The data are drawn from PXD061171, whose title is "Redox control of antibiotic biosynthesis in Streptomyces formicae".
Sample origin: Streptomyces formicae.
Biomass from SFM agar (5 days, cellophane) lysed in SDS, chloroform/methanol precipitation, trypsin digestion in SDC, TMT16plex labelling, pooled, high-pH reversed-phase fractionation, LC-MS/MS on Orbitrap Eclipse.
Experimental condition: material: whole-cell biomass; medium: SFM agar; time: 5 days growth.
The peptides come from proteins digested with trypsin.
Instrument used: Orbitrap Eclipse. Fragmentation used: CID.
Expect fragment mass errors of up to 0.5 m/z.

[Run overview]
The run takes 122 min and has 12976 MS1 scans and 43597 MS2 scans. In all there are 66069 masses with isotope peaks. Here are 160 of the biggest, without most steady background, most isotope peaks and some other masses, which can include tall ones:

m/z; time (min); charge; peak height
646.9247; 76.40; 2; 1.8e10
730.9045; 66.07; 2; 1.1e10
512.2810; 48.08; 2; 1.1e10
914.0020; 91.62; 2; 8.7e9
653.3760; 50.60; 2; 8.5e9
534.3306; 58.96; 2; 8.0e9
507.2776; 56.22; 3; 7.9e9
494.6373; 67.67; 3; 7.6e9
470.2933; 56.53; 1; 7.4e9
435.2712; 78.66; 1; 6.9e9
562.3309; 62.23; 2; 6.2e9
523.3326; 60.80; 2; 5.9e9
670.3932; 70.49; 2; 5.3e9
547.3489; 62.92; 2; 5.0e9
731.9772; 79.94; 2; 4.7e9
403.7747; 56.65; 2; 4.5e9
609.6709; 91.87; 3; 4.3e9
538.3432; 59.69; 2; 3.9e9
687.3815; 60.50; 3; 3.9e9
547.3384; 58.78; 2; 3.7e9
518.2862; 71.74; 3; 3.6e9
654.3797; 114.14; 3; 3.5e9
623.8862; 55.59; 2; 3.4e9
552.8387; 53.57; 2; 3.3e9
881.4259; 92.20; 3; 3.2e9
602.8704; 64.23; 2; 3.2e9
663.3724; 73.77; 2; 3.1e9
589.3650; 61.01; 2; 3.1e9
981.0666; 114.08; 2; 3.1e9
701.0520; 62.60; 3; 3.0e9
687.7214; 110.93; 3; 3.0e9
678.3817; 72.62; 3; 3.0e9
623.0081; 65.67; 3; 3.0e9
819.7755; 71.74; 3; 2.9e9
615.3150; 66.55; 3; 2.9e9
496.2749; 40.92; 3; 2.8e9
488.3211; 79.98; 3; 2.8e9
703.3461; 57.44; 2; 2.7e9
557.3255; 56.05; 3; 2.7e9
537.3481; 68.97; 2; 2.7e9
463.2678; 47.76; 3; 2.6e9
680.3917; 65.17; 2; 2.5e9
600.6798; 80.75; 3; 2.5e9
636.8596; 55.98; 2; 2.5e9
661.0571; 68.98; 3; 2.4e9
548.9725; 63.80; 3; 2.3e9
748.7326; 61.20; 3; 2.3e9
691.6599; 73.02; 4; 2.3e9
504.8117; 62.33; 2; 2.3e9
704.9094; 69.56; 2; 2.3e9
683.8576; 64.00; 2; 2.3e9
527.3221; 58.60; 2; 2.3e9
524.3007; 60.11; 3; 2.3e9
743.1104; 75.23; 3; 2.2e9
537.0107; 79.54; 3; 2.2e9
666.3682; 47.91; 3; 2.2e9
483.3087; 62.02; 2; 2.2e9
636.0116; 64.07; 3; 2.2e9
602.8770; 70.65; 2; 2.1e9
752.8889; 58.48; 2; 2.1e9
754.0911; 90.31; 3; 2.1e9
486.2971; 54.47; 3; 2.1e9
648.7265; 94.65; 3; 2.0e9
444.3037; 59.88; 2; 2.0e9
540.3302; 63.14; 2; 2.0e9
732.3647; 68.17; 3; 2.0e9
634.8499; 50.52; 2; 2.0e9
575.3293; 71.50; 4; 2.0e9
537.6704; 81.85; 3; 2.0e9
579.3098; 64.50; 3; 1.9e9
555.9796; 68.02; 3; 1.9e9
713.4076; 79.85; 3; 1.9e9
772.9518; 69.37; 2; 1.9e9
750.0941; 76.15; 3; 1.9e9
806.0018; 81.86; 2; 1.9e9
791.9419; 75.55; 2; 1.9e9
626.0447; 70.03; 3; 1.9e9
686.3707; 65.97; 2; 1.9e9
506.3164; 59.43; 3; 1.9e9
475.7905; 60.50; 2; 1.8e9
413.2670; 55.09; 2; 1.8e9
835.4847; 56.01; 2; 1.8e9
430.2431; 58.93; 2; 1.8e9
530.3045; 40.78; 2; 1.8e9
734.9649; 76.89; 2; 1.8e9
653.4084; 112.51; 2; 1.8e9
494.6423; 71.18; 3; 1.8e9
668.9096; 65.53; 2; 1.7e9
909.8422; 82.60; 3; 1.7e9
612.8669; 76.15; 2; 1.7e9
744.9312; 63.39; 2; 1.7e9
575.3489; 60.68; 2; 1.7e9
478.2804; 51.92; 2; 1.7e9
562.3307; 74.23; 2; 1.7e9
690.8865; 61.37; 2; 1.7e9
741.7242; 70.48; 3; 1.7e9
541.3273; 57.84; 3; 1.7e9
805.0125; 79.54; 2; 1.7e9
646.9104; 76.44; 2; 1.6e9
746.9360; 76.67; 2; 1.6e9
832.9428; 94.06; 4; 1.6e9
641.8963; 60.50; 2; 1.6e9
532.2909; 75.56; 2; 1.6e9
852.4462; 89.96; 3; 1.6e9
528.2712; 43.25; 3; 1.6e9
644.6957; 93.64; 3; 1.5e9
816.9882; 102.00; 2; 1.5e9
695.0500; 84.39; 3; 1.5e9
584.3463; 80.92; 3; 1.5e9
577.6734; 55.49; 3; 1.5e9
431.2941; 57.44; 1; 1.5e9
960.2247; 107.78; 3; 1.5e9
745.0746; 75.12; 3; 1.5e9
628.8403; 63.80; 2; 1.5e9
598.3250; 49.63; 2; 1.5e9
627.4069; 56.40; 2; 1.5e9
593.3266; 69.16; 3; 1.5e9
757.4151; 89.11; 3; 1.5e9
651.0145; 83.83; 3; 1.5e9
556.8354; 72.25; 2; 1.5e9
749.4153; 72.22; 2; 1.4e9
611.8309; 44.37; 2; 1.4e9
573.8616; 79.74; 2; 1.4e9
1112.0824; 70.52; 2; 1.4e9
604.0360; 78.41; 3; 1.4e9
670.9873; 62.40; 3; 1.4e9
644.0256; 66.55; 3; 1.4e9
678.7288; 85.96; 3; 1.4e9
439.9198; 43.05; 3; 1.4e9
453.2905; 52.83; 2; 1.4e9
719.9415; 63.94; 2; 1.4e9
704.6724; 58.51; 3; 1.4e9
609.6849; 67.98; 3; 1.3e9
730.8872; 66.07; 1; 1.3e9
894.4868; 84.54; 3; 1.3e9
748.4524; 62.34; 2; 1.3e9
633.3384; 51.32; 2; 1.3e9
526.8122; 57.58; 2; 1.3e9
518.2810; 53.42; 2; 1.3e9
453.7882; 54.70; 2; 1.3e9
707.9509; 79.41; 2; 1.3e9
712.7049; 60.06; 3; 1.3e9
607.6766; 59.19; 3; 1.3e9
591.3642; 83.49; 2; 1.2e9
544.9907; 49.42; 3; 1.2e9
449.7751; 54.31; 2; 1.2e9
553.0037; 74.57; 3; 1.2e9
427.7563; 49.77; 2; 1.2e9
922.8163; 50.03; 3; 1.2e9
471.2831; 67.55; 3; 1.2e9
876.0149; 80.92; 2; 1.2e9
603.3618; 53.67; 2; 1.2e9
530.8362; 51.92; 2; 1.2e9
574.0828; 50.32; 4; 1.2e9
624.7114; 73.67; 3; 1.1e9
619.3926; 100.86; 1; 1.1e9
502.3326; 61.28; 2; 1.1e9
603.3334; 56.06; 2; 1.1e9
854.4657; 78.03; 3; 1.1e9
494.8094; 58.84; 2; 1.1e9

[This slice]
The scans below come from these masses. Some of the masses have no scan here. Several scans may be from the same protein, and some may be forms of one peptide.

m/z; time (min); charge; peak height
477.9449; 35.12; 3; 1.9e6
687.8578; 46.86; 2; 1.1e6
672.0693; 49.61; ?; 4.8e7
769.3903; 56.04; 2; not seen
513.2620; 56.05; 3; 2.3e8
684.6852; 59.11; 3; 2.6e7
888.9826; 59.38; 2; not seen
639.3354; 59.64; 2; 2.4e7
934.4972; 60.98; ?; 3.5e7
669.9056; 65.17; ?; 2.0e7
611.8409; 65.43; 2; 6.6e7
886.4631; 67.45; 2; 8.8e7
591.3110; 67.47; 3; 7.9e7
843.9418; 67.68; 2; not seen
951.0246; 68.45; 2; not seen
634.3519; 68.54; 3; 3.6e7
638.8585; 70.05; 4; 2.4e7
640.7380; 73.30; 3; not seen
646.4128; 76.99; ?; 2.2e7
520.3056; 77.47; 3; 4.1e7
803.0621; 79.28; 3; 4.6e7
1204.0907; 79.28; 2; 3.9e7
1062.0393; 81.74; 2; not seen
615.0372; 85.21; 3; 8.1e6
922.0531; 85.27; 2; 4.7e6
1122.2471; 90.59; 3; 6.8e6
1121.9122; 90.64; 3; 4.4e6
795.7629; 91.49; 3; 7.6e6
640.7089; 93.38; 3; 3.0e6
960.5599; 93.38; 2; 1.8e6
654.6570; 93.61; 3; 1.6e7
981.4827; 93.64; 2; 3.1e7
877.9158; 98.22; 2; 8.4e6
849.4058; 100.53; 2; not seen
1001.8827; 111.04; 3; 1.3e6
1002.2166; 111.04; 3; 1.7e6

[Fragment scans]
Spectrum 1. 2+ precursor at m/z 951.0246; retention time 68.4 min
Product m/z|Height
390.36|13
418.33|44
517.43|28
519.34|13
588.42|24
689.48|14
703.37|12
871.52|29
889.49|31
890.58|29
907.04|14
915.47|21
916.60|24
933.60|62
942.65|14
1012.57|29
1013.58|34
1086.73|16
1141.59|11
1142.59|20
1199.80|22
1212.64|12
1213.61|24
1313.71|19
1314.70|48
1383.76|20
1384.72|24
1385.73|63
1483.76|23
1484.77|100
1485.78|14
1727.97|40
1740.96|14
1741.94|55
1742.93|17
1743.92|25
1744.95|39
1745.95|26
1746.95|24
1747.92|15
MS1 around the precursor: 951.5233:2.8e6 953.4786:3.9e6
First choice: (tmtpro)-IVATAEGNGPVNALDR
P(correct): 90%
Protein: Citramalate synthase (J4032_07955, A0ABY3WFY2)
Peak assignments: 390.36 a_1; 418.33 b_1; 517.43 b_2; 588.42 b_3 or y_5; 689.48 b_4; 871.52 b_6-18; 889.49 b_6; 1012.57 y_10; 1141.59 y_11; 1212.64 y_12; 1313.71 y_13; 1384.72 y_14; 1483.76 y_15

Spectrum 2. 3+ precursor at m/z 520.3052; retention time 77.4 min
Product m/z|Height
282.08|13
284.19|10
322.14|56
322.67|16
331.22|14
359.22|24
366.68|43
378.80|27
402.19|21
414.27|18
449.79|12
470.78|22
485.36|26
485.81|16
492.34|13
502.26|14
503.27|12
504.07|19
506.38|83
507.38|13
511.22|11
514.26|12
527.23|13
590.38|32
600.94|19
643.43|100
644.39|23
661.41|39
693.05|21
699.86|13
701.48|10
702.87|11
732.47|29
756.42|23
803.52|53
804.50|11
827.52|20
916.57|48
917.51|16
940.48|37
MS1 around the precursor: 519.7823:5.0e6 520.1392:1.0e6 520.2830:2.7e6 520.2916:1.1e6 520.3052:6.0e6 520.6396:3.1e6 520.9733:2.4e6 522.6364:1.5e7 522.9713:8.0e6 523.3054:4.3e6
First choice: (tmtpro)-VGEAAALHFLAR
P(correct): 99%
Protein: Putative LacI-family transcriptional regulator (KY5_7473, A0A291QLA2)
Peak assignments: 322.14 y_5^2; 359.22 y_3; 378.80 y_6^2; 402.19 b_6^2; 414.27 y_7^2; 449.79 y_8^2 or b_7-18^2; 485.36 y_9^2; 506.38 y_4; 507.38 y_4 M+1; 527.23 b_8^2; 590.38 b_3; 600.94 b_9^2; 643.43 y_5; 644.39 y_5 M+1; 661.41 b_4; 693.05 b_11^2; 732.47 b_5; 756.42 y_6; 803.52 b_6; 804.50 b_6 M+1; 827.52 y_7; 916.57 b_7; 917.51 b_7 M+1

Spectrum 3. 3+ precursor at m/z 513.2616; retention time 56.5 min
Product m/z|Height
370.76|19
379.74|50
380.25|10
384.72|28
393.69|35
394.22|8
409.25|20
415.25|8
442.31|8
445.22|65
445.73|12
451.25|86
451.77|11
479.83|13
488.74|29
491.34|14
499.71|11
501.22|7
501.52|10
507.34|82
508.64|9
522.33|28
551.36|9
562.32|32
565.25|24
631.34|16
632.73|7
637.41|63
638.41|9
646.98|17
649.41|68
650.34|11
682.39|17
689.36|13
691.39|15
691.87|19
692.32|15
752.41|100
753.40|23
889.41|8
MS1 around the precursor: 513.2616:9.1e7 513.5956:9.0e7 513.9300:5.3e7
First choice: (tmtpro)-WASHDDLYAR
P(correct): 99%
Protein: Dolichol-phosphate mannosyltransferase in lipid-linked oligosaccharide synthesis cluster (KY5_0150c, A0A291Q0Y8)
Peak assignments: 393.69 b_4^2; 409.25 y_3; 442.31 b_5-18^2; 445.22 y_7^2; 451.25 b_5^2; 488.74 y_8^2; 491.34 b_1; 507.34 p-18^3; 522.33 y_4; 562.32 b_2; 565.25 b_7^2; 631.34 b_3-18; 637.41 y_5; 638.41 y_5 M+1; 646.98 b_8^2; 649.41 b_3; 650.34 b_3 M+1; 682.39 b_9^2; 752.41 y_6; 753.40 y_6 M+1; 889.41 y_7

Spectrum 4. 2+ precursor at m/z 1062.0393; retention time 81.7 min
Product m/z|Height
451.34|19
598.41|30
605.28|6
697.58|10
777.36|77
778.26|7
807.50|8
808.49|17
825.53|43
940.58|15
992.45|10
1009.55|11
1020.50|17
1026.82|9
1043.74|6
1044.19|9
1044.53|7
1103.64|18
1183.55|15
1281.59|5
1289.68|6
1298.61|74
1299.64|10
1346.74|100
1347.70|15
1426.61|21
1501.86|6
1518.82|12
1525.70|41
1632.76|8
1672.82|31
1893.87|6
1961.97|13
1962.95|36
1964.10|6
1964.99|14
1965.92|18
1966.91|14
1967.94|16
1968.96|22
First choice: (tmtpro)-GENGDGWYDQVFK(tmtpro)
P(correct): 99%
Protein: Ferric iron ABC transporter, iron-binding protein (KY5_2996c, A0A291Q9A5)
Peak assignments: 451.34 y_1; 598.41 y_2; 605.28 b_3; 697.58 y_3; 777.36 b_5; 778.26 b_5 M+1; 807.50 y_4-18; 808.49 y_4-17; 825.53 y_4; 940.58 y_5; 992.45 a_7; 1020.50 b_7; 1103.64 y_6; 1183.55 b_8; 1281.59 b_9-17; 1289.68 y_7; 1298.61 b_9; 1299.64 b_9 M+1; 1346.74 y_8; 1347.70 y_8 M+1; 1426.61 b_10; 1501.86 y_10-17; 1518.82 y_10; 1525.70 b_11; 1632.76 y_11; 1672.82 b_12

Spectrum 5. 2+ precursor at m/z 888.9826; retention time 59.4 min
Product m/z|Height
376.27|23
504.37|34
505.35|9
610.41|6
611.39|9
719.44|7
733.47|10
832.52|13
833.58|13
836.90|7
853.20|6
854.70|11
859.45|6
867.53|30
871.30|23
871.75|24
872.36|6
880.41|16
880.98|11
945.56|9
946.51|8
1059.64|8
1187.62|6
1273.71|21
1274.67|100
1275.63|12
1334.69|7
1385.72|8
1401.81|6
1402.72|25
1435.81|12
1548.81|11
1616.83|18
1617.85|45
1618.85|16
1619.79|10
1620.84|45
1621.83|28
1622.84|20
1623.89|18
First choice: (tmtpro)-AQPSQEIQFTPAR
P(correct): 55%
Protein: Aconitate hydratase (KY5_6133, A0A291QHG3), if the peptide is right
Peak assignments: 376.27 b_1; 504.37 b_2; 505.35 b_2 M+1; 719.44 y_6; 832.52 y_7; 945.56 b_6; 1273.71 y_11; 1401.81 y_12

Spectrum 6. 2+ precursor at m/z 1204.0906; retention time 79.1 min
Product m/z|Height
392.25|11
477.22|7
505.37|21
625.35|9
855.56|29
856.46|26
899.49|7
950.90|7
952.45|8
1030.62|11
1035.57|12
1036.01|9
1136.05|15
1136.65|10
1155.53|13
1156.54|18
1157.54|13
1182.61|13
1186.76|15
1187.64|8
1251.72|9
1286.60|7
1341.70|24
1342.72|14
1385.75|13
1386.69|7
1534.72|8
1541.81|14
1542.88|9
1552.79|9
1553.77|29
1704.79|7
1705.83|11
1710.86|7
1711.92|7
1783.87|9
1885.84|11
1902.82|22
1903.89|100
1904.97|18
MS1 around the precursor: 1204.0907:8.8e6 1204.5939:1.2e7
First choice: (tmtpro)-SIPTGNTFEWDTESTYVR
P(correct): 90%
Protein: Aconitate hydratase (KY5_6133, A0A291QHG3)
Peak assignments: 392.25 b_1; 477.22 a_2; 505.37 b_2; 625.35 y_5; 855.56 y_7; 1156.54 y_9; 1157.54 y_9 M+1; 1251.72 b_9; 1534.72 b_11-18; 1552.79 b_11; 1704.79 y_14; 1885.84 y_16-17; 1902.82 y_16

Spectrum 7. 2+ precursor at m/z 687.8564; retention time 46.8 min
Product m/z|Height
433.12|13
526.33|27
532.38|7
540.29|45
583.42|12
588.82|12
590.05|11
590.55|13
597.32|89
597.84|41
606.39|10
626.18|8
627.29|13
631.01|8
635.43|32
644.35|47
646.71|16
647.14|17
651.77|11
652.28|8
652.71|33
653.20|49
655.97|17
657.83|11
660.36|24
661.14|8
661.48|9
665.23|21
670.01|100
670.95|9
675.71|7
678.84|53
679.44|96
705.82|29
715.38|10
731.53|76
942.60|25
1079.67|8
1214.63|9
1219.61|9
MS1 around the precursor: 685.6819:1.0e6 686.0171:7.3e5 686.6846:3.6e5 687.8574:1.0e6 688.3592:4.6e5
First choice: (tmtpro)-NIGAAPNHNY
P(correct): 99%
Protein: Dolichol-phosphate mannosyltransferase in lipid-linked oligosaccharide synthesis cluster (KY5_0150c, A0A291Q0Y8)
Peak assignments: 433.12 y_3; 532.38 b_2; 540.29 b_8^2; 597.32 b_9^2; 627.29 y_5-17; 644.35 y_5; 660.36 b_4; 678.84 p-18^2; 715.38 y_6; 731.53 b_5; 942.60 b_7; 1079.67 b_8

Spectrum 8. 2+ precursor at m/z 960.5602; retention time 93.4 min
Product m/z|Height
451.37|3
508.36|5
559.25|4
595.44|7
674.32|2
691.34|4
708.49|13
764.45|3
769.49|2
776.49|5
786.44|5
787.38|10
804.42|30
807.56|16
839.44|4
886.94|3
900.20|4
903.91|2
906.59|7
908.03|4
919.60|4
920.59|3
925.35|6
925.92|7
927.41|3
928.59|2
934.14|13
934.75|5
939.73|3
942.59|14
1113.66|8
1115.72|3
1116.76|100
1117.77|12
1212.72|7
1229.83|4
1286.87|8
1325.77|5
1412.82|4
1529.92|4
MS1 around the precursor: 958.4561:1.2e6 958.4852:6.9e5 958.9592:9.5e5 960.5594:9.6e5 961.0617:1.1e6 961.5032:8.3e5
First choice: NYIDQGIPLVVLSGK(tmtpro)
P(correct): 99%
Protein: Aconitate hydratase (KY5_6133, A0A291QHG3)
Peak assignments: 451.37 y_1; 508.36 y_2; 595.44 y_3; 674.32 b_6-17; 691.34 b_6; 708.49 y_4; 776.49 a_7; 786.44 b_7-18; 787.38 b_7-17; 804.42 b_7; 807.56 y_5; 906.59 y_6; 1113.66 b_10; 1116.76 y_8; 1117.77 y_8 M+1; 1212.72 b_11; 1229.83 y_9; 1286.87 y_10; 1325.77 b_12; 1412.82 b_13; 1529.92 y_12

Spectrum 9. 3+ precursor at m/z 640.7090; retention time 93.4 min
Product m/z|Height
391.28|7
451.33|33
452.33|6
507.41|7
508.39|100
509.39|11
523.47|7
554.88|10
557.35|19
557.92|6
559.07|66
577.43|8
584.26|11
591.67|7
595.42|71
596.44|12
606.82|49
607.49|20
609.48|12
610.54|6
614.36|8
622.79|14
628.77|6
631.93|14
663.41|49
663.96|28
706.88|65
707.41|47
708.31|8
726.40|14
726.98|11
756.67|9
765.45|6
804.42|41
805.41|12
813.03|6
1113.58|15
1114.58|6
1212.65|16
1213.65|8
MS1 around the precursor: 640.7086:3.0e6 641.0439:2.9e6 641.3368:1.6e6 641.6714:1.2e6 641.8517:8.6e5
The same neutral mass as scan 8, in a different charge state and at about the same time. The peaks in common include scan 8's b_7, b_10, b_11, y_1, y_2 and y_3.
First choice: NYIDQGIPLVVLSGK(tmtpro)
P(correct): 99%
Protein: Aconitate hydratase (KY5_6133, A0A291QHG3)
Peak assignments: 391.28 b_3; 451.33 y_1; 452.33 y_1 M+1; 508.39 y_2; 509.39 y_2 M+1; 557.35 b_10^2; 559.07 y_8^2; 577.43 y_3-18; 595.42 y_3; 596.44 y_3 M+1; 606.82 b_11^2; 663.41 b_12^2; 706.88 b_13^2; 726.40 b_14-18^2; 756.67 y_12-18^2; 765.45 y_12^2; 804.42 b_7; 805.41 b_7 M+1; 813.03 y_13-18^2; 1113.58 b_10; 1114.58 b_10 M+1; 1212.65 b_11; 1213.65 b_11 M+1

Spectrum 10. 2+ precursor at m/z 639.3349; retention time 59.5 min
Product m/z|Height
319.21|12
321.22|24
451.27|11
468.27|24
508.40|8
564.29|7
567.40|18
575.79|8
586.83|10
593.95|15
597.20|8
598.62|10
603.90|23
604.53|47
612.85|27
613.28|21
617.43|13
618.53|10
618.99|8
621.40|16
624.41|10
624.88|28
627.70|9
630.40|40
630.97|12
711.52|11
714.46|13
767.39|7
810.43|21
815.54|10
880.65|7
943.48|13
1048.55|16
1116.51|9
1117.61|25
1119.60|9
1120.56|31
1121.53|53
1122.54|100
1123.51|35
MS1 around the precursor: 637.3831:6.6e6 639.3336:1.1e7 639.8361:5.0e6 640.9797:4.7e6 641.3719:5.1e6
First choice: (tmtpro)-YVFTQC(cam)R
P(correct): 99%
Protein: Dolichol-phosphate mannosyltransferase in lipid-linked oligosaccharide synthesis cluster (KY5_0150c, A0A291Q0Y8)
Peak assignments: 468.27 b_1; 564.29 y_4; 567.40 b_2; 630.40 p-18^2; 714.46 b_3; 810.43 y_6; 815.54 b_4; 943.48 b_5

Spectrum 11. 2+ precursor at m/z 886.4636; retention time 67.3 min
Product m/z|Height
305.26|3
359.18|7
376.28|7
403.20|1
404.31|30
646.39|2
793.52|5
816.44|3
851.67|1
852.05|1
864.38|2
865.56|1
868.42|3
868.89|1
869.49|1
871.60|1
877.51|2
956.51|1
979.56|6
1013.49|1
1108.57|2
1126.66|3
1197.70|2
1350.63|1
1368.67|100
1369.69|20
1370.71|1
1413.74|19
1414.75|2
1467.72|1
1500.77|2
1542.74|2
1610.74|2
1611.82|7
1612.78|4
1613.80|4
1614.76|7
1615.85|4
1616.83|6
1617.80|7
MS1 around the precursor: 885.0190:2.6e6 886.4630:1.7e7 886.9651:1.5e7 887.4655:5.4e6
First choice: (tmtpro)-VPYEYGIATDSPR
P(correct): 99%
Protein: Dolichol-phosphate mannosyltransferase in lipid-linked oligosaccharide synthesis cluster (KY5_0150c, A0A291Q0Y8)
Peak assignments: 359.18 y_3; 376.28 a_1; 404.31 b_1; 793.52 b_4; 816.44 y_8; 877.51 p-18^2; 956.51 b_5; 979.56 y_9; 1126.66 b_7; 1197.70 b_8; 1350.63 y_12-18; 1368.67 y_12; 1369.69 y_12 M+1; 1413.74 b_10; 1414.75 b_10 M+1; 1500.77 b_11

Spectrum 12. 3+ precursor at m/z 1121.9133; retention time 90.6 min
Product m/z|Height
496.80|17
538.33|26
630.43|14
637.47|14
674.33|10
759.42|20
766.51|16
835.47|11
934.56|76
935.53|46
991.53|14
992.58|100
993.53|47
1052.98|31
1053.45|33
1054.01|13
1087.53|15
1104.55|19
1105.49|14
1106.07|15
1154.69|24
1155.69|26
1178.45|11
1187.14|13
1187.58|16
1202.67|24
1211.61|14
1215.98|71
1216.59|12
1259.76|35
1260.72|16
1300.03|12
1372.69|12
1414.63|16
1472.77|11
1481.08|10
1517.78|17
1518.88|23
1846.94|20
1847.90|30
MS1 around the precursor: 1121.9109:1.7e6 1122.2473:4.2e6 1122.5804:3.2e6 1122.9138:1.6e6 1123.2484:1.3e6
First choice: (tmtpro)-VGFNLVGYGC(cam)TTC(cam)IGNSGPLPEEVSK(tmtpro)
P(correct): 99%
Protein: Aconitate hydratase (KY5_6133, A0A291QHG3)
Peak assignments: 538.33 y_2; 630.43 y_9^2; 637.47 y_3; 759.42 y_12^2; 766.51 y_4; 835.47 b_5; 934.56 b_6; 935.53 b_6 M+1; 991.53 b_7; 992.58 y_6; 993.53 y_6 M+1; 1053.45 b_17^2; 1154.69 b_8; 1202.67 y_8; 1211.61 b_9; 1215.98 y_20^2; 1259.76 y_9; 1260.72 y_9 M+1; 1300.03 b_22^2; 1472.77 b_11; 1481.08 y_25^2; 1517.78 y_12; 1846.94 b_14

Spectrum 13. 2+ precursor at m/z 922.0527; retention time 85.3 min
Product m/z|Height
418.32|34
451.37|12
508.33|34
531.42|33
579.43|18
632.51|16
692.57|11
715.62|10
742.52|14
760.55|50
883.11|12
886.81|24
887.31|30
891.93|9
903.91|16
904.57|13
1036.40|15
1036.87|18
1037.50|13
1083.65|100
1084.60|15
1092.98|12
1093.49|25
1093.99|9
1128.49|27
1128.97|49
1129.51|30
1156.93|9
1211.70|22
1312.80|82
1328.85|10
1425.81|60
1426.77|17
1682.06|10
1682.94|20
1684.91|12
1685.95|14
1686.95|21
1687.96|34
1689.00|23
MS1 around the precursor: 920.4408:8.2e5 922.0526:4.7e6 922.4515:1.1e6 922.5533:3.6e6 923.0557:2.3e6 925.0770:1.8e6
First choice: (tmtpro)-LITQPTGIAEIAVGR
P(correct): 90%
Protein: Peroxynitrite isomerase (KY5_1368, A0A291Q4F7)
Peak assignments: 418.32 b_1; 531.42 b_2; 632.51 b_3; 715.62 y_7; 742.52 b_4-18; 760.55 b_4; 1083.65 y_11; 1084.60 y_11 M+1; 1211.70 y_12; 1312.80 y_13; 1328.85 b_10; 1425.81 y_14; 1426.77 y_14 M+1

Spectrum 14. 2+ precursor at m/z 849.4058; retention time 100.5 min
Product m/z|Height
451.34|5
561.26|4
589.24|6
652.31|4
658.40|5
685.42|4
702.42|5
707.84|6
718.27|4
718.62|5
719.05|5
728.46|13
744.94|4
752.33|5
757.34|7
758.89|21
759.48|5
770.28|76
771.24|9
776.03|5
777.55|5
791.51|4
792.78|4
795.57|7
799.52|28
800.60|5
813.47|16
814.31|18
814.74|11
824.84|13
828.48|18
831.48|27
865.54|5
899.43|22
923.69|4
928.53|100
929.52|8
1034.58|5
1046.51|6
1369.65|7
First choice: (tmtpro)-SFLFEPGGDDFY
P(correct): 85%
Protein: Dolichol-phosphate mannosyltransferase in lipid-linked oligosaccharide synthesis cluster (KY5_0150c, A0A291Q0Y8)
Peak assignments: 652.31 b_3; 752.33 y_7-18; 770.28 y_7; 771.24 y_7 M+1; 799.52 b_4; 800.60 b_4 M+1; 899.43 y_8; 928.53 b_5; 929.52 b_5 M+1; 1046.51 y_9; 1369.65 b_10

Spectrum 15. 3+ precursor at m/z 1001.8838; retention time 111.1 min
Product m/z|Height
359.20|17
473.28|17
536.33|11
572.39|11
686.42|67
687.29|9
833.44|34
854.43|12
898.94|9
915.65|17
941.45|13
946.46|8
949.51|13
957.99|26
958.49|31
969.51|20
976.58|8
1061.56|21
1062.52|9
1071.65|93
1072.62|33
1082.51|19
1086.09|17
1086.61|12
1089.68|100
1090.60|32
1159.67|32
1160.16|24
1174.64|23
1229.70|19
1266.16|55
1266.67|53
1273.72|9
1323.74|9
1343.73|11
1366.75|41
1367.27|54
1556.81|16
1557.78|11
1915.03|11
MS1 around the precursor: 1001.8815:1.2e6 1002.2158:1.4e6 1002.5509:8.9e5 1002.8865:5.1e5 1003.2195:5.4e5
First choice: (tmtpro)-EVLATASIPGGITSEVIDLFNVNSPR
P(correct): 90%
Protein: asparaginase (KY5_1004c, A0A291Q339)
Peak assignments: 359.20 y_3; 473.28 y_4; 572.39 y_5; 686.42 y_6; 687.29 y_6 M+1; 833.44 y_7; 915.65 b_16^2; 946.46 y_8; 958.49 y_18^2; 976.58 b_7; 1061.56 y_9; 1062.52 y_9 M+1; 1071.65 b_8-18; 1072.62 b_8-18 M+1; 1086.09 b_19^2; 1089.68 b_8; 1090.60 b_8 M+1; 1159.67 b_20^2; 1174.64 y_10; 1266.16 b_22^2; 1273.72 y_11; 1366.75 b_24^2; 1915.03 y_18

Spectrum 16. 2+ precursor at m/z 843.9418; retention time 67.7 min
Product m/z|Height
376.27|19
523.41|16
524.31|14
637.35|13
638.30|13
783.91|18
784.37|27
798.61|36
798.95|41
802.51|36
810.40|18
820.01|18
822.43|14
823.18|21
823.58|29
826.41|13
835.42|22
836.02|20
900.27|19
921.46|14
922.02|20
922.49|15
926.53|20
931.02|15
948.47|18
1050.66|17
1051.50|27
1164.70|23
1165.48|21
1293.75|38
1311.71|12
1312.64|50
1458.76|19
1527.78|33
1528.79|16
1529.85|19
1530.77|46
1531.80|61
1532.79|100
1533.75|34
First choice: (tmtpro)-AFGQNVELEYGR
P(correct): 85%
Protein: Aconitate hydratase (KY5_6133, A0A291QHG3)
Peak assignments: 376.27 b_1; 523.41 b_2; 637.35 y_5; 822.43 b_5; 921.46 b_6; 1050.66 b_7; 1164.70 y_10; 1311.71 y_11

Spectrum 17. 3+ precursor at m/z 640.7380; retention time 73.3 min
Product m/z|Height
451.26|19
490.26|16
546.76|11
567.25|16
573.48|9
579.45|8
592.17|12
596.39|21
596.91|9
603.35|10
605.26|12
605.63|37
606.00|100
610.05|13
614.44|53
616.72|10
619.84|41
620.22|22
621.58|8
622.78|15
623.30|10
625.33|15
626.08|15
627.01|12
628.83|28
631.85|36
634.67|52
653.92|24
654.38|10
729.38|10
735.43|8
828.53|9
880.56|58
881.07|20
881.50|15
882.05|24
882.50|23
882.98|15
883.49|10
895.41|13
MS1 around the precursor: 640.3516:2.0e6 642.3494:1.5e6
First choice: (tmtpro)-K(tmtpro)LELVDYK(tmtpro)
P(correct): 99%
Protein: Citramalate synthase (J4032_07955, A0ABY3WFY2)
Peak assignments: 451.26 y_1; 596.39 b_5^2 or y_2-18; 614.44 y_2; 634.67 p-18^3; 653.92 b_6^2; 729.38 y_3; 735.43 b_7^2; 828.53 y_4

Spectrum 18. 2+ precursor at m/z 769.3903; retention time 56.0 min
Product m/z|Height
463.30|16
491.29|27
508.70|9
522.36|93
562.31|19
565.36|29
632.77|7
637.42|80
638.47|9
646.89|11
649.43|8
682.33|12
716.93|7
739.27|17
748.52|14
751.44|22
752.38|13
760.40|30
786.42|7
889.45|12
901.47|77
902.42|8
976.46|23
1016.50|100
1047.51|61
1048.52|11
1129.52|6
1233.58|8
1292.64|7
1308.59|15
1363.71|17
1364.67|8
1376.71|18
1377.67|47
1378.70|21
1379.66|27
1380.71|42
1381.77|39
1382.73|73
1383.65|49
Same neutral mass as scan 3, at another charge and at about the same time. Shared peaks include that scan's b_3, b_7^2, b_8^2, b_9^2, y_4, y_5, y_6 and y_7.
First choice: (tmtpro)-WASHDDLYAR
P(correct): 99%
Protein: Dolichol-phosphate mannosyltransferase in lipid-linked oligosaccharide synthesis cluster (KY5_0150c, A0A291Q0Y8)
Peak assignments: 463.30 a_1; 491.29 b_1; 522.36 y_4; 562.31 b_2; 565.36 b_7^2; 637.42 y_5; 638.47 y_5 M+1; 646.89 b_8^2; 649.43 b_3; 682.33 b_9^2; 752.38 y_6; 760.40 p-18^2; 786.42 b_4; 889.45 y_7; 901.47 b_5; 902.42 b_5 M+1; 976.46 y_8; 1016.50 b_6; 1047.51 y_9; 1048.52 y_9 M+1; 1129.52 b_7; 1292.64 b_8; 1363.71 b_9; 1364.67 b_9 M+1

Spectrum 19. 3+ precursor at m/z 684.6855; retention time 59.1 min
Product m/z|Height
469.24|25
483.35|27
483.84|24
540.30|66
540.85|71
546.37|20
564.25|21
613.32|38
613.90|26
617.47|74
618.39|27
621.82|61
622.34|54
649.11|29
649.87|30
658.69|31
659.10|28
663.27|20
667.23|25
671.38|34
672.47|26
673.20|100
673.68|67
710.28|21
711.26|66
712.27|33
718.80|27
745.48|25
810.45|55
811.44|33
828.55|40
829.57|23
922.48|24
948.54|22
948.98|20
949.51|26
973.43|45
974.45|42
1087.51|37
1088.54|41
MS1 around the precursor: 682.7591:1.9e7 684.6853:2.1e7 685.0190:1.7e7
First choice: (tmtpro)-IGAAPNHNYVFTQC(cam)R
P(correct): 99%
Protein: Dolichol-phosphate mannosyltransferase in lipid-linked oligosaccharide synthesis cluster (KY5_0150c, A0A291Q0Y8)
Peak assignments: 483.35 b_7^2; 540.30 b_8^2; 546.37 b_3; 564.25 y_4; 617.47 b_4; 618.39 b_4 M+1; 621.82 b_9^2; 671.38 b_10^2; 711.26 y_5; 712.27 y_5 M+1; 718.80 y_11^2; 810.45 y_6; 811.44 y_6 M+1; 828.55 b_6; 829.57 b_6 M+1; 948.54 b_7-17; 973.43 y_7; 1087.51 y_8

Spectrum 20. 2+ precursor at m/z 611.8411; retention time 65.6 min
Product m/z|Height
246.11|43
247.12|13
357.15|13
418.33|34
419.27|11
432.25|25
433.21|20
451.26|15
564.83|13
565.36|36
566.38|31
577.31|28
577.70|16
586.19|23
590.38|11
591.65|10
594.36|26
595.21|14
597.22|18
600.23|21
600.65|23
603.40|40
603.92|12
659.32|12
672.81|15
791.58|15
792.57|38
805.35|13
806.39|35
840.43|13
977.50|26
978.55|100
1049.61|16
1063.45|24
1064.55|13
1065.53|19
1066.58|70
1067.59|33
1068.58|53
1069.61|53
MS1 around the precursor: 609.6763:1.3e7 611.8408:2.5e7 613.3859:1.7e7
First choice: (tmtpro)-LFPEGEAR
P(correct): 90%
Protein: HTH marR-type domain-containing protein (KY5_7831, A0A291QMB7)
Peak assignments: 246.11 y_2; 357.15 y_3-18; 418.33 b_1; 419.27 b_1 M+1; 432.25 y_4; 565.36 b_2; 791.58 b_4; 805.35 y_7; 977.50 b_6

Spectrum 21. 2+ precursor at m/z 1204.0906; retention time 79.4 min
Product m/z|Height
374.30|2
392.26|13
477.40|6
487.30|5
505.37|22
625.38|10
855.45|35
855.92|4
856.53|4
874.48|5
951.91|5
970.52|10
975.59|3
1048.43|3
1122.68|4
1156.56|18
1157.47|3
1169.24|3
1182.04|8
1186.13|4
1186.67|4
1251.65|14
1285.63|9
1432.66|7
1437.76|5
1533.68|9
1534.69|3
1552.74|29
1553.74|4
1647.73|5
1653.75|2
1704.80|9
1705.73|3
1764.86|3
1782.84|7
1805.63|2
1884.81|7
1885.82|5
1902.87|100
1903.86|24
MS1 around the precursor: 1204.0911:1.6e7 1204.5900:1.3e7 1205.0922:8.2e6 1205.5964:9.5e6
Same precursor as scan 6 and at about the same time. The peaks in common include scan 6's b_2, b_9, b_11, y_5, y_7, y_9, y_14 and y_16.
First choice: (tmtpro)-SIPTGNTFEWDTESTYVR
P(correct): 99%
Protein: Aconitate hydratase (KY5_6133, A0A291QHG3)
Peak assignments: 392.26 b_1; 477.40 a_2; 487.30 b_2-18; 505.37 b_2; 625.38 y_5; 855.45 y_7; 874.48 b_6; 951.91 y_16^2; 970.52 y_8; 975.59 b_7; 1122.68 b_8; 1156.56 y_9; 1157.47 y_9 M+1; 1251.65 b_9; 1285.63 y_10; 1432.66 y_11; 1437.76 b_10; 1533.68 y_12; 1552.74 b_11; 1553.74 b_11 M+1; 1647.73 y_13; 1653.75 b_12; 1704.80 y_14; 1705.73 y_14 M+1; 1764.86 b_13-18; 1782.84 b_13; 1884.81 y_16-18; 1902.87 y_16; 1903.86 y_16 M+1

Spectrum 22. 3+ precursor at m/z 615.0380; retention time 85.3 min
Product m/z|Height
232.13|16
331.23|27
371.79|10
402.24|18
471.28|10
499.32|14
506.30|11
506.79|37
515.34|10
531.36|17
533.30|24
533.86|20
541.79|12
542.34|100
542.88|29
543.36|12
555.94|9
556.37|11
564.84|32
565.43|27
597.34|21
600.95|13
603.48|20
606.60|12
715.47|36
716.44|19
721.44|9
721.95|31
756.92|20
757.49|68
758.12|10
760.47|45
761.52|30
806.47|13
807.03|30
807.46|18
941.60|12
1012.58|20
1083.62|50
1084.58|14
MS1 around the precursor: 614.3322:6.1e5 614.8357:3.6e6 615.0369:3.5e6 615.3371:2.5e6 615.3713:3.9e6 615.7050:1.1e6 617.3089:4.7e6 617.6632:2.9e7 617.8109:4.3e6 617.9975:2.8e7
The same neutral mass as scan 13, in a different charge state and at about the same time. The peaks in common include scan 13's b_2, b_4, y_7 and y_11.
First choice: (tmtpro)-LITQPTGIAEIAVGR
P(correct): 99%
Protein: Peroxynitrite isomerase (KY5_1368, A0A291Q4F7)
Peak assignments: 232.13 y_2; 331.23 y_3; 402.24 y_4; 499.32 b_7-18^2; 515.34 y_5; 531.36 b_2; 533.30 y_11-18^2; 542.34 y_11^2; 555.94 b_8-18^2; 564.84 b_8^2; 597.34 y_12-18^2; 606.60 y_12^2; 715.47 y_7; 716.44 y_7 M+1; 721.44 b_11^2; 756.92 b_12^2; 760.47 b_4; 806.47 b_13^2; 941.60 b_6-17; 1083.62 y_11; 1084.58 y_11 M+1

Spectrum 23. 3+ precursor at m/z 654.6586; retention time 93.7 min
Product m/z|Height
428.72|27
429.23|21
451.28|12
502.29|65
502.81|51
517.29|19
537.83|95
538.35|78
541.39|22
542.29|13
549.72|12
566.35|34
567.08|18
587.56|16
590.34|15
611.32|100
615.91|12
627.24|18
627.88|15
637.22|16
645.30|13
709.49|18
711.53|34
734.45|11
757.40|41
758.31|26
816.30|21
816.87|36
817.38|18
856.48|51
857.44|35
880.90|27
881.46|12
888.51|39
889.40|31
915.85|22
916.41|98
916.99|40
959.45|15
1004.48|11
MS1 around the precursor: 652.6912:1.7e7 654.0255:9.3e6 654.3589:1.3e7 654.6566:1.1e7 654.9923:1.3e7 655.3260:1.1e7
First choice: (tmtpro)-SYSDVFAGDAQWQAL
P(correct): 90%
Protein: Aconitate hydratase (KY5_6133, A0A291QHG3)
Peak assignments: 517.29 y_4; 537.83 b_7^2; 566.35 b_8^2; 645.30 y_5; 757.40 b_4; 816.87 b_12^2; 856.48 b_5; 857.44 b_5 M+1; 880.90 b_13^2; 888.51 y_8; 916.41 b_14^2; 959.45 y_9

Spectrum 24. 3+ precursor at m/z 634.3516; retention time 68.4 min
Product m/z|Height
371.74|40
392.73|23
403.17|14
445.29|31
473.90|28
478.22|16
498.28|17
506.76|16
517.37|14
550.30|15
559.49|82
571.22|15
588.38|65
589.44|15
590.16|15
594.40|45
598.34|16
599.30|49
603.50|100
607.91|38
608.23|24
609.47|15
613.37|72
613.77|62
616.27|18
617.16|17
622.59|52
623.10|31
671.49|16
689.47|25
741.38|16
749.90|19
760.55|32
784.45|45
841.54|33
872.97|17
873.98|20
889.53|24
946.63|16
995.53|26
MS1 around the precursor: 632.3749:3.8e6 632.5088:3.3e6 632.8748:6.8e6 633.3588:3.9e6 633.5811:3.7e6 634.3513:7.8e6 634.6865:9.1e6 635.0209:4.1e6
The same neutral mass as scan 1, in a different charge state and at about the same time. Shared peaks include scan 1's b_2, b_4 and b_6.
First choice: (tmtpro)-IVATAEGNGPVNALDR
P(correct): 99%
Protein: Citramalate synthase (J4032_07955, A0ABY3WFY2)
Peak assignments: 392.73 y_7^2; 403.17 y_3; 478.22 y_9^2; 506.76 y_10^2; 517.37 b_2; 550.30 b_9-18^2; 559.49 b_9^2; 571.22 y_11^2 or y_5-17; 588.38 y_5 or b_3; 607.91 b_10^2; 671.49 b_4-18; 689.47 b_4; 749.90 b_13^2; 760.55 b_5; 784.45 y_7; 841.54 y_8; 889.53 b_6; 946.63 b_7; 995.53 y_10-17

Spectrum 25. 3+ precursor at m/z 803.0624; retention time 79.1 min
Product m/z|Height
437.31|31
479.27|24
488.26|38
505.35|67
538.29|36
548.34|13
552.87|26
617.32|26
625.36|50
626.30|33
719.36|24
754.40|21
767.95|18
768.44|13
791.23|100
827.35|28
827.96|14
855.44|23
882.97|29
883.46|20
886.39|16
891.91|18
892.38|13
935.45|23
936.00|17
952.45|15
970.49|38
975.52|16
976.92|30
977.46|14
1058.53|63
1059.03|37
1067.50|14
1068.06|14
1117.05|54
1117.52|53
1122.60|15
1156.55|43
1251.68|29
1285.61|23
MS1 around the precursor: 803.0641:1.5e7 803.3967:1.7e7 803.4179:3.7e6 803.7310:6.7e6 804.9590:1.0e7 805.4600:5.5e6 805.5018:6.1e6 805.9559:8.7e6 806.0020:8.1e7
The same neutral mass as scan 6, in a different charge state and at about the same time. The peaks in common include scan 6's b_2, b_9, y_5, y_7 and y_9.
First choice: (tmtpro)-SIPTGNTFEWDTESTYVR
P(correct): 99%
Protein: Aconitate hydratase (KY5_6133, A0A291QHG3)
Peak assignments: 437.31 y_3; 505.35 b_2; 538.29 y_4; 617.32 b_9-18^2; 625.36 y_5; 719.36 b_10^2; 754.40 y_6; 827.35 b_12^2; 855.44 y_7; 882.97 b_13-18^2; 891.91 b_13^2; 935.45 b_14^2; 970.49 y_8; 975.52 b_7; 976.92 b_15-18^2; 1058.53 b_16-18^2; 1067.50 b_16^2; 1117.05 b_17^2; 1122.60 b_8; 1156.55 y_9; 1251.68 b_9; 1285.61 y_10

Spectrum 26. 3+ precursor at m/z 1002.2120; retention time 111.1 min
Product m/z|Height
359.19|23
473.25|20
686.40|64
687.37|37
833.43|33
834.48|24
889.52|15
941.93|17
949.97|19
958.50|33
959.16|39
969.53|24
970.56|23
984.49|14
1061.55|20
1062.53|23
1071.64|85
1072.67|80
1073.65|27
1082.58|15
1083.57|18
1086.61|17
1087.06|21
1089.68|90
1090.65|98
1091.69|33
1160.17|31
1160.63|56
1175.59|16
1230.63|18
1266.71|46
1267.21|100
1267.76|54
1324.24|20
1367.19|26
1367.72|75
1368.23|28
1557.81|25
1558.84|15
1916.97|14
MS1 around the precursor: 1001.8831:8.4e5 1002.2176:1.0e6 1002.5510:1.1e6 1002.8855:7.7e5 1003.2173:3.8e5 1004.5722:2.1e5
First choice: not identified

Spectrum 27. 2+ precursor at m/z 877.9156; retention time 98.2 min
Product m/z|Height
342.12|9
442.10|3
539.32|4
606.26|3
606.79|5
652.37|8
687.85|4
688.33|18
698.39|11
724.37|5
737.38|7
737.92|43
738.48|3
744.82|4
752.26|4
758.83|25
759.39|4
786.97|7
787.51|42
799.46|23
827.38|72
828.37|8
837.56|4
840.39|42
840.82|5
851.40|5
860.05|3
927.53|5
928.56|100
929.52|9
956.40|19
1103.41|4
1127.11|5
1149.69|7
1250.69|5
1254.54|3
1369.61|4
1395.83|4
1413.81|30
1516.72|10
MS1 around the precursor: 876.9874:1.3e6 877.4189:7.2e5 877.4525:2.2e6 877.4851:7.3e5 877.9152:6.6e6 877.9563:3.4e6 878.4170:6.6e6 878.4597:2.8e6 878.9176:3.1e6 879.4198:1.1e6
Relative to scan 14, this peptide measures about 57.02 Da heavier. The peaks in common include that scan's b_3, b_4, b_5 and b_10. Shifted by that mass: scan 14's y_7 to 827.38 (y_8 here), y_8 to 956.40 (y_9 here), y_9 to 1103.41 (y_10 here).
First choice: (tmtpro)-SFLFEPGGDDFYG
P(correct): 99%
Protein: Dolichol-phosphate mannosyltransferase in lipid-linked oligosaccharide synthesis cluster (KY5_0150c, A0A291Q0Y8)
Peak assignments: 539.32 b_2; 652.37 b_3; 799.46 b_4; 827.38 y_8; 828.37 y_8 M+1; 928.56 b_5; 929.52 b_5 M+1; 956.40 y_9; 1103.41 y_10; 1254.54 b_9; 1369.61 b_10; 1516.72 b_11

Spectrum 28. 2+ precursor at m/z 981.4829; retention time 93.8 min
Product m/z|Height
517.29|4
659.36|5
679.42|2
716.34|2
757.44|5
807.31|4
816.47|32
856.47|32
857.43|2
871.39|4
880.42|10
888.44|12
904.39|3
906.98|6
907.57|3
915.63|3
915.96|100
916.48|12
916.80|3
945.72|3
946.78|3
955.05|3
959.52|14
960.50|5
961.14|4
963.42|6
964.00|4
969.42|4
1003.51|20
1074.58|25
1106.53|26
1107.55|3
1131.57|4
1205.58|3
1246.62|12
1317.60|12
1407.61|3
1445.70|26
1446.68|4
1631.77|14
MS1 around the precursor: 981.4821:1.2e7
The same neutral mass as scan 23, in a different charge state and at about the same time. Recurring here: scan 23's b_4, b_5, y_4, y_8 and y_9.
First choice: (tmtpro)-SYSDVFAGDAQWQAL
P(correct): 99%
Protein: Aconitate hydratase (KY5_6133, A0A291QHG3)
Peak assignments: 517.29 y_4; 716.34 y_6; 757.44 b_4; 856.47 b_5; 857.43 b_5 M+1; 871.39 y_8-17; 888.44 y_8; 959.52 y_9; 960.50 y_9 M+1; 1003.51 b_6; 1074.58 b_7; 1106.53 y_10; 1107.55 y_10 M+1; 1131.57 b_8; 1205.58 y_11; 1246.62 b_9; 1317.60 b_10; 1407.61 y_13; 1445.70 b_11; 1446.68 b_11 M+1; 1631.77 b_12

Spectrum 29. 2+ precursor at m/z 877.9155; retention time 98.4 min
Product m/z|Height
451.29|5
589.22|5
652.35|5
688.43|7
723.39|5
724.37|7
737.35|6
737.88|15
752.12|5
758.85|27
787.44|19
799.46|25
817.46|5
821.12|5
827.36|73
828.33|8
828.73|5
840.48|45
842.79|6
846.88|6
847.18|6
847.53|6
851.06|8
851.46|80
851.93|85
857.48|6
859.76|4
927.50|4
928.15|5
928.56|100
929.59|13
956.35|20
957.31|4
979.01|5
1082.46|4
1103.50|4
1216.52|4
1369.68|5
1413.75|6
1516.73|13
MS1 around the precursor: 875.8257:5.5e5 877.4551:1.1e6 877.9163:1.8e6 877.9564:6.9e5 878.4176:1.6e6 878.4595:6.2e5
The same precursor as scan 27 and at about the same time. Shared peaks include scan 27's b_3, b_4, b_5, b_10, b_11, y_8, y_9 and y_10.
First choice: (tmtpro)-SFLFEPGGDDFYG
P(correct): 99%
Protein: Dolichol-phosphate mannosyltransferase in lipid-linked oligosaccharide synthesis cluster (KY5_0150c, A0A291Q0Y8)
Peak assignments: 652.35 b_3; 799.46 b_4; 827.36 y_8; 828.33 y_8 M+1; 928.56 b_5; 929.59 b_5 M+1; 956.35 y_9; 957.31 y_9 M+1; 1082.46 b_7; 1103.50 y_10; 1216.52 y_11; 1369.68 b_10; 1516.73 b_11

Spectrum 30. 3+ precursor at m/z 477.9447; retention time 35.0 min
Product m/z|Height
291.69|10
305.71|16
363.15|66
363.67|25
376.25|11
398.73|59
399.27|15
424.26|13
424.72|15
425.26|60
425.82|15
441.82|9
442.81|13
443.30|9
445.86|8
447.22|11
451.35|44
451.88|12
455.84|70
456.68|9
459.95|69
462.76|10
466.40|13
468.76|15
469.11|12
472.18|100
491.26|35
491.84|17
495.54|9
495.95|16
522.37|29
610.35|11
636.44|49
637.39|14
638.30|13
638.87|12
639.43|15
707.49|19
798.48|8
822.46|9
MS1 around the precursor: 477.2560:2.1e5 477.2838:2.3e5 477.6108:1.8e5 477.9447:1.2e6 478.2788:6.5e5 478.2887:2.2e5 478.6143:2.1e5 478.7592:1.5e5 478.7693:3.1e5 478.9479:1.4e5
First choice: (tmtpro)-APHDANAK(tmtpro)
P(correct): 99%
Protein: Ferric iron ABC transporter, iron-binding protein (KY5_2996c, A0A291Q9A5)
Peak assignments: 305.71 b_3^2; 363.15 b_4^2; 376.25 b_1; 398.73 b_5^2; 451.35 y_1; 455.84 b_6^2; 472.18 p-18^3; 491.26 b_7^2; 522.37 y_2; 610.35 b_3; 636.44 y_3; 637.39 y_3 M+1; 707.49 y_4; 822.46 y_5

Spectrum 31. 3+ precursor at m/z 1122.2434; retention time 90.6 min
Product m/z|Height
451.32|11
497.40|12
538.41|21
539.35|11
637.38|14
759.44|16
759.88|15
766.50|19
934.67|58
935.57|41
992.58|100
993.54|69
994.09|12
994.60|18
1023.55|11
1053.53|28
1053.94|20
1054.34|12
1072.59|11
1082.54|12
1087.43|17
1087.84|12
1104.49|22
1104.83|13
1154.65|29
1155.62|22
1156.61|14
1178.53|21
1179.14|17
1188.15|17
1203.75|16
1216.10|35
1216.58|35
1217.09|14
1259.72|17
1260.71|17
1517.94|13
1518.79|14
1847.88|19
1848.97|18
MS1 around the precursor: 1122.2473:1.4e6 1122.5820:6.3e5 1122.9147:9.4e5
First choice: (tmtpro)-VGFN(deam)LVGYGC(cam)TTC(cam)IGNSGPLPEEVSK(tmtpro)
P(correct): 30%
Close rivals: (tmtpro)-VGFNLVGYGC(cam)TTC(cam)IGN(deam)SGPLPEEVSK(tmtpro) (25%); (tmtpro)-VGFNLVGYGC(cam)TTC(cam)IGNSGPLPEEVSK(tmtpro) at M+1 (10%)
Protein: Aconitate hydratase (KY5_6133, A0A291QHG3), if the peptide is right
Peak assignments (first sequence): 451.32 y_1; 538.41 y_2; 637.38 y_3; 759.44 y_12^2; 766.50 y_4; 992.58 y_6 or b_7; 1053.53 b_17^2; 1259.72 y_9; 1260.71 y_9 M+1; 1517.94 y_12; 1518.79 y_12 M+1; 1847.88 b_14; 1848.97 b_14 M+1

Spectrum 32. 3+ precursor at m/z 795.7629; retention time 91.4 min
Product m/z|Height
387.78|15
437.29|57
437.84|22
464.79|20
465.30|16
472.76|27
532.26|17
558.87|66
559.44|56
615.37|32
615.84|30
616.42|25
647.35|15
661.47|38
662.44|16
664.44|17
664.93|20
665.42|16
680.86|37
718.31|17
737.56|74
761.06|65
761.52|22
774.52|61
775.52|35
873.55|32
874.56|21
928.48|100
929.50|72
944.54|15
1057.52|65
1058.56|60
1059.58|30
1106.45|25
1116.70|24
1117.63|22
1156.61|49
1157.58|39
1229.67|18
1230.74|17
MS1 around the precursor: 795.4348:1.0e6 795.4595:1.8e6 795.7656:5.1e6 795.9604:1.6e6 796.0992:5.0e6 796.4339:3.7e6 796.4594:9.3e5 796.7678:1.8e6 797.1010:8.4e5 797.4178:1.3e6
First choice: (tmtpro)-ALDGLVADGLVEPLADGHYR
P(correct): 99%
Protein: Adenine DNA glycosylase (KY5_4504c, A0A291QD25)
Peak assignments: 387.78 b_5^2; 464.79 y_8^2; 532.26 y_4; 615.37 b_10^2; 647.35 y_5; 661.47 b_4; 662.44 b_4 M+1; 664.93 b_11^2; 718.31 y_6; 774.52 b_5; 775.52 b_5 M+1; 873.55 b_6; 874.56 b_6 M+1; 928.48 y_8; 929.50 y_8 M+1; 944.54 b_7; 1057.52 y_9; 1106.45 b_19^2; 1116.70 b_9; 1156.61 y_10; 1157.58 y_10 M+1; 1229.67 b_10; 1230.74 b_10 M+1

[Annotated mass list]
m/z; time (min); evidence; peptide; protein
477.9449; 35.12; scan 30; (tmtpro)-APHDANAK(tmtpro); Ferric iron ABC transporter, iron-binding protein (A0A291Q9A5)
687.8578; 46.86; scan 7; (tmtpro)-NIGAAPNHNY; Dolichol-phosphate mannosyltransferase in lipid-linked oligosaccharide synthesis cluster (A0A291Q0Y8)
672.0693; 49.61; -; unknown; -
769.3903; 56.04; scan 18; (tmtpro)-WASHDDLYAR; Dolichol-phosphate mannosyltransferase in lipid-linked oligosaccharide synthesis cluster (A0A291Q0Y8)
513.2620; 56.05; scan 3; (tmtpro)-WASHDDLYAR; Dolichol-phosphate mannosyltransferase in lipid-linked oligosaccharide synthesis cluster (A0A291Q0Y8)
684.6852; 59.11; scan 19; (tmtpro)-IGAAPNHNYVFTQC(cam)R; Dolichol-phosphate mannosyltransferase in lipid-linked oligosaccharide synthesis cluster (A0A291Q0Y8)
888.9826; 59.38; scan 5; (tmtpro)-AQPSQEIQFTPAR (uncertain); Aconitate hydratase (A0A291QHG3), if the peptide is right
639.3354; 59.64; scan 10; (tmtpro)-YVFTQC(cam)R; Dolichol-phosphate mannosyltransferase in lipid-linked oligosaccharide synthesis cluster (A0A291Q0Y8)
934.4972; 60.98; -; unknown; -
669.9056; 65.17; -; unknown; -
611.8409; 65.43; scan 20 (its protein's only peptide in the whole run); (tmtpro)-LFPEGEAR; HTH marR-type domain-containing protein (A0A291QMB7) (rests on one peptide)
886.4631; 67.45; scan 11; (tmtpro)-VPYEYGIATDSPR; Dolichol-phosphate mannosyltransferase in lipid-linked oligosaccharide synthesis cluster (A0A291Q0Y8)
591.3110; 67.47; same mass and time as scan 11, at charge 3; (tmtpro)-VPYEYGIATDSPR; Dolichol-phosphate mannosyltransferase in lipid-linked oligosaccharide synthesis cluster (A0A291Q0Y8)
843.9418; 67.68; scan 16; (tmtpro)-AFGQNVELEYGR; Aconitate hydratase (A0A291QHG3)
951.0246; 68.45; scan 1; (tmtpro)-IVATAEGNGPVNALDR; Citramalate synthase (A0ABY3WFY2)
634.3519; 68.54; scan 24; (tmtpro)-IVATAEGNGPVNALDR; Citramalate synthase (A0ABY3WFY2)
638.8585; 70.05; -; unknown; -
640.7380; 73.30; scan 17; (tmtpro)-K(tmtpro)LELVDYK(tmtpro); Citramalate synthase (A0ABY3WFY2)
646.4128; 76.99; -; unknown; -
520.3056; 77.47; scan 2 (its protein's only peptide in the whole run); (tmtpro)-VGEAAALHFLAR; Putative LacI-family transcriptional regulator (A0A291QLA2) (rests on one peptide)
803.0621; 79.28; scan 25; (tmtpro)-SIPTGNTFEWDTESTYVR; Aconitate hydratase (A0A291QHG3)
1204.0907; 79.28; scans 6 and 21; (tmtpro)-SIPTGNTFEWDTESTYVR; Aconitate hydratase (A0A291QHG3)
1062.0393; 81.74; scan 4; (tmtpro)-GENGDGWYDQVFK(tmtpro); Ferric iron ABC transporter, iron-binding protein (A0A291Q9A5)
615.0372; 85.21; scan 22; (tmtpro)-LITQPTGIAEIAVGR; Peroxynitrite isomerase (A0A291Q4F7)
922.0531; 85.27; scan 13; (tmtpro)-LITQPTGIAEIAVGR; Peroxynitrite isomerase (A0A291Q4F7)
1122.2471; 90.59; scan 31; (tmtpro)-VGFN(deam)LVGYGC(cam)TTC(cam)IGNSGPLPEEVSK(tmtpro) (only a guess); Aconitate hydratase (A0A291QHG3), if the peptide is right
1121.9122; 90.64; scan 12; (tmtpro)-VGFNLVGYGC(cam)TTC(cam)IGNSGPLPEEVSK(tmtpro); Aconitate hydratase (A0A291QHG3)
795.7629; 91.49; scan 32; (tmtpro)-ALDGLVADGLVEPLADGHYR; Adenine DNA glycosylase (A0A291QD25)
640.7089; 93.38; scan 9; NYIDQGIPLVVLSGK(tmtpro); Aconitate hydratase (A0A291QHG3)
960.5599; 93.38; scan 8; NYIDQGIPLVVLSGK(tmtpro); Aconitate hydratase (A0A291QHG3)
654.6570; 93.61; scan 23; (tmtpro)-SYSDVFAGDAQWQAL; Aconitate hydratase (A0A291QHG3)
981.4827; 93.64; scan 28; (tmtpro)-SYSDVFAGDAQWQAL; Aconitate hydratase (A0A291QHG3)
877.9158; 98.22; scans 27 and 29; (tmtpro)-SFLFEPGGDDFYG; Dolichol-phosphate mannosyltransferase in lipid-linked oligosaccharide synthesis cluster (A0A291Q0Y8)
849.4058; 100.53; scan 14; (tmtpro)-SFLFEPGGDDFY; Dolichol-phosphate mannosyltransferase in lipid-linked oligosaccharide synthesis cluster (A0A291Q0Y8)
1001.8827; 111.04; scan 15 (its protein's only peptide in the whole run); (tmtpro)-EVLATASIPGGITSEVIDLFNVNSPR; asparaginase (A0A291Q339) (rests on one peptide)
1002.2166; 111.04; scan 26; unknown; -

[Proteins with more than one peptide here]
- Scans 1, 17 and 24: 2 peptides of Citramalate synthase (J4032_07955, A0ABY3WFY2). These scans cover residues 437-452 and 467-474 of its 535 residues.
- Scans 3, 7, 10, 11, 14, 18, 19, 27 and 29: 7 peptides of Dolichol-phosphate mannosyltransferase in lipid-linked oligosaccharide synthesis cluster (KY5_0150c, A0A291Q0Y8). These scans cover residues 70-85, 91-100, 134-146 and 153-165 of its 315 residues.
- Scans 4 and 30: 2 peptides of Ferric iron ABC transporter, iron-binding protein (KY5_2996c, A0A291Q9A5). These scans cover residues 51-63 and 280-287 of its 359 residues.
- Scans 6, 8, 9, 12, 16, 21, 23, 25 and 28: 5 peptides of Aconitate hydratase (KY5_6133, A0A291QHG3). These scans cover residues 136-147, 502-527, 620-652 and 769-783 of its 904 residues. Scans 5 and 31 may belong here too.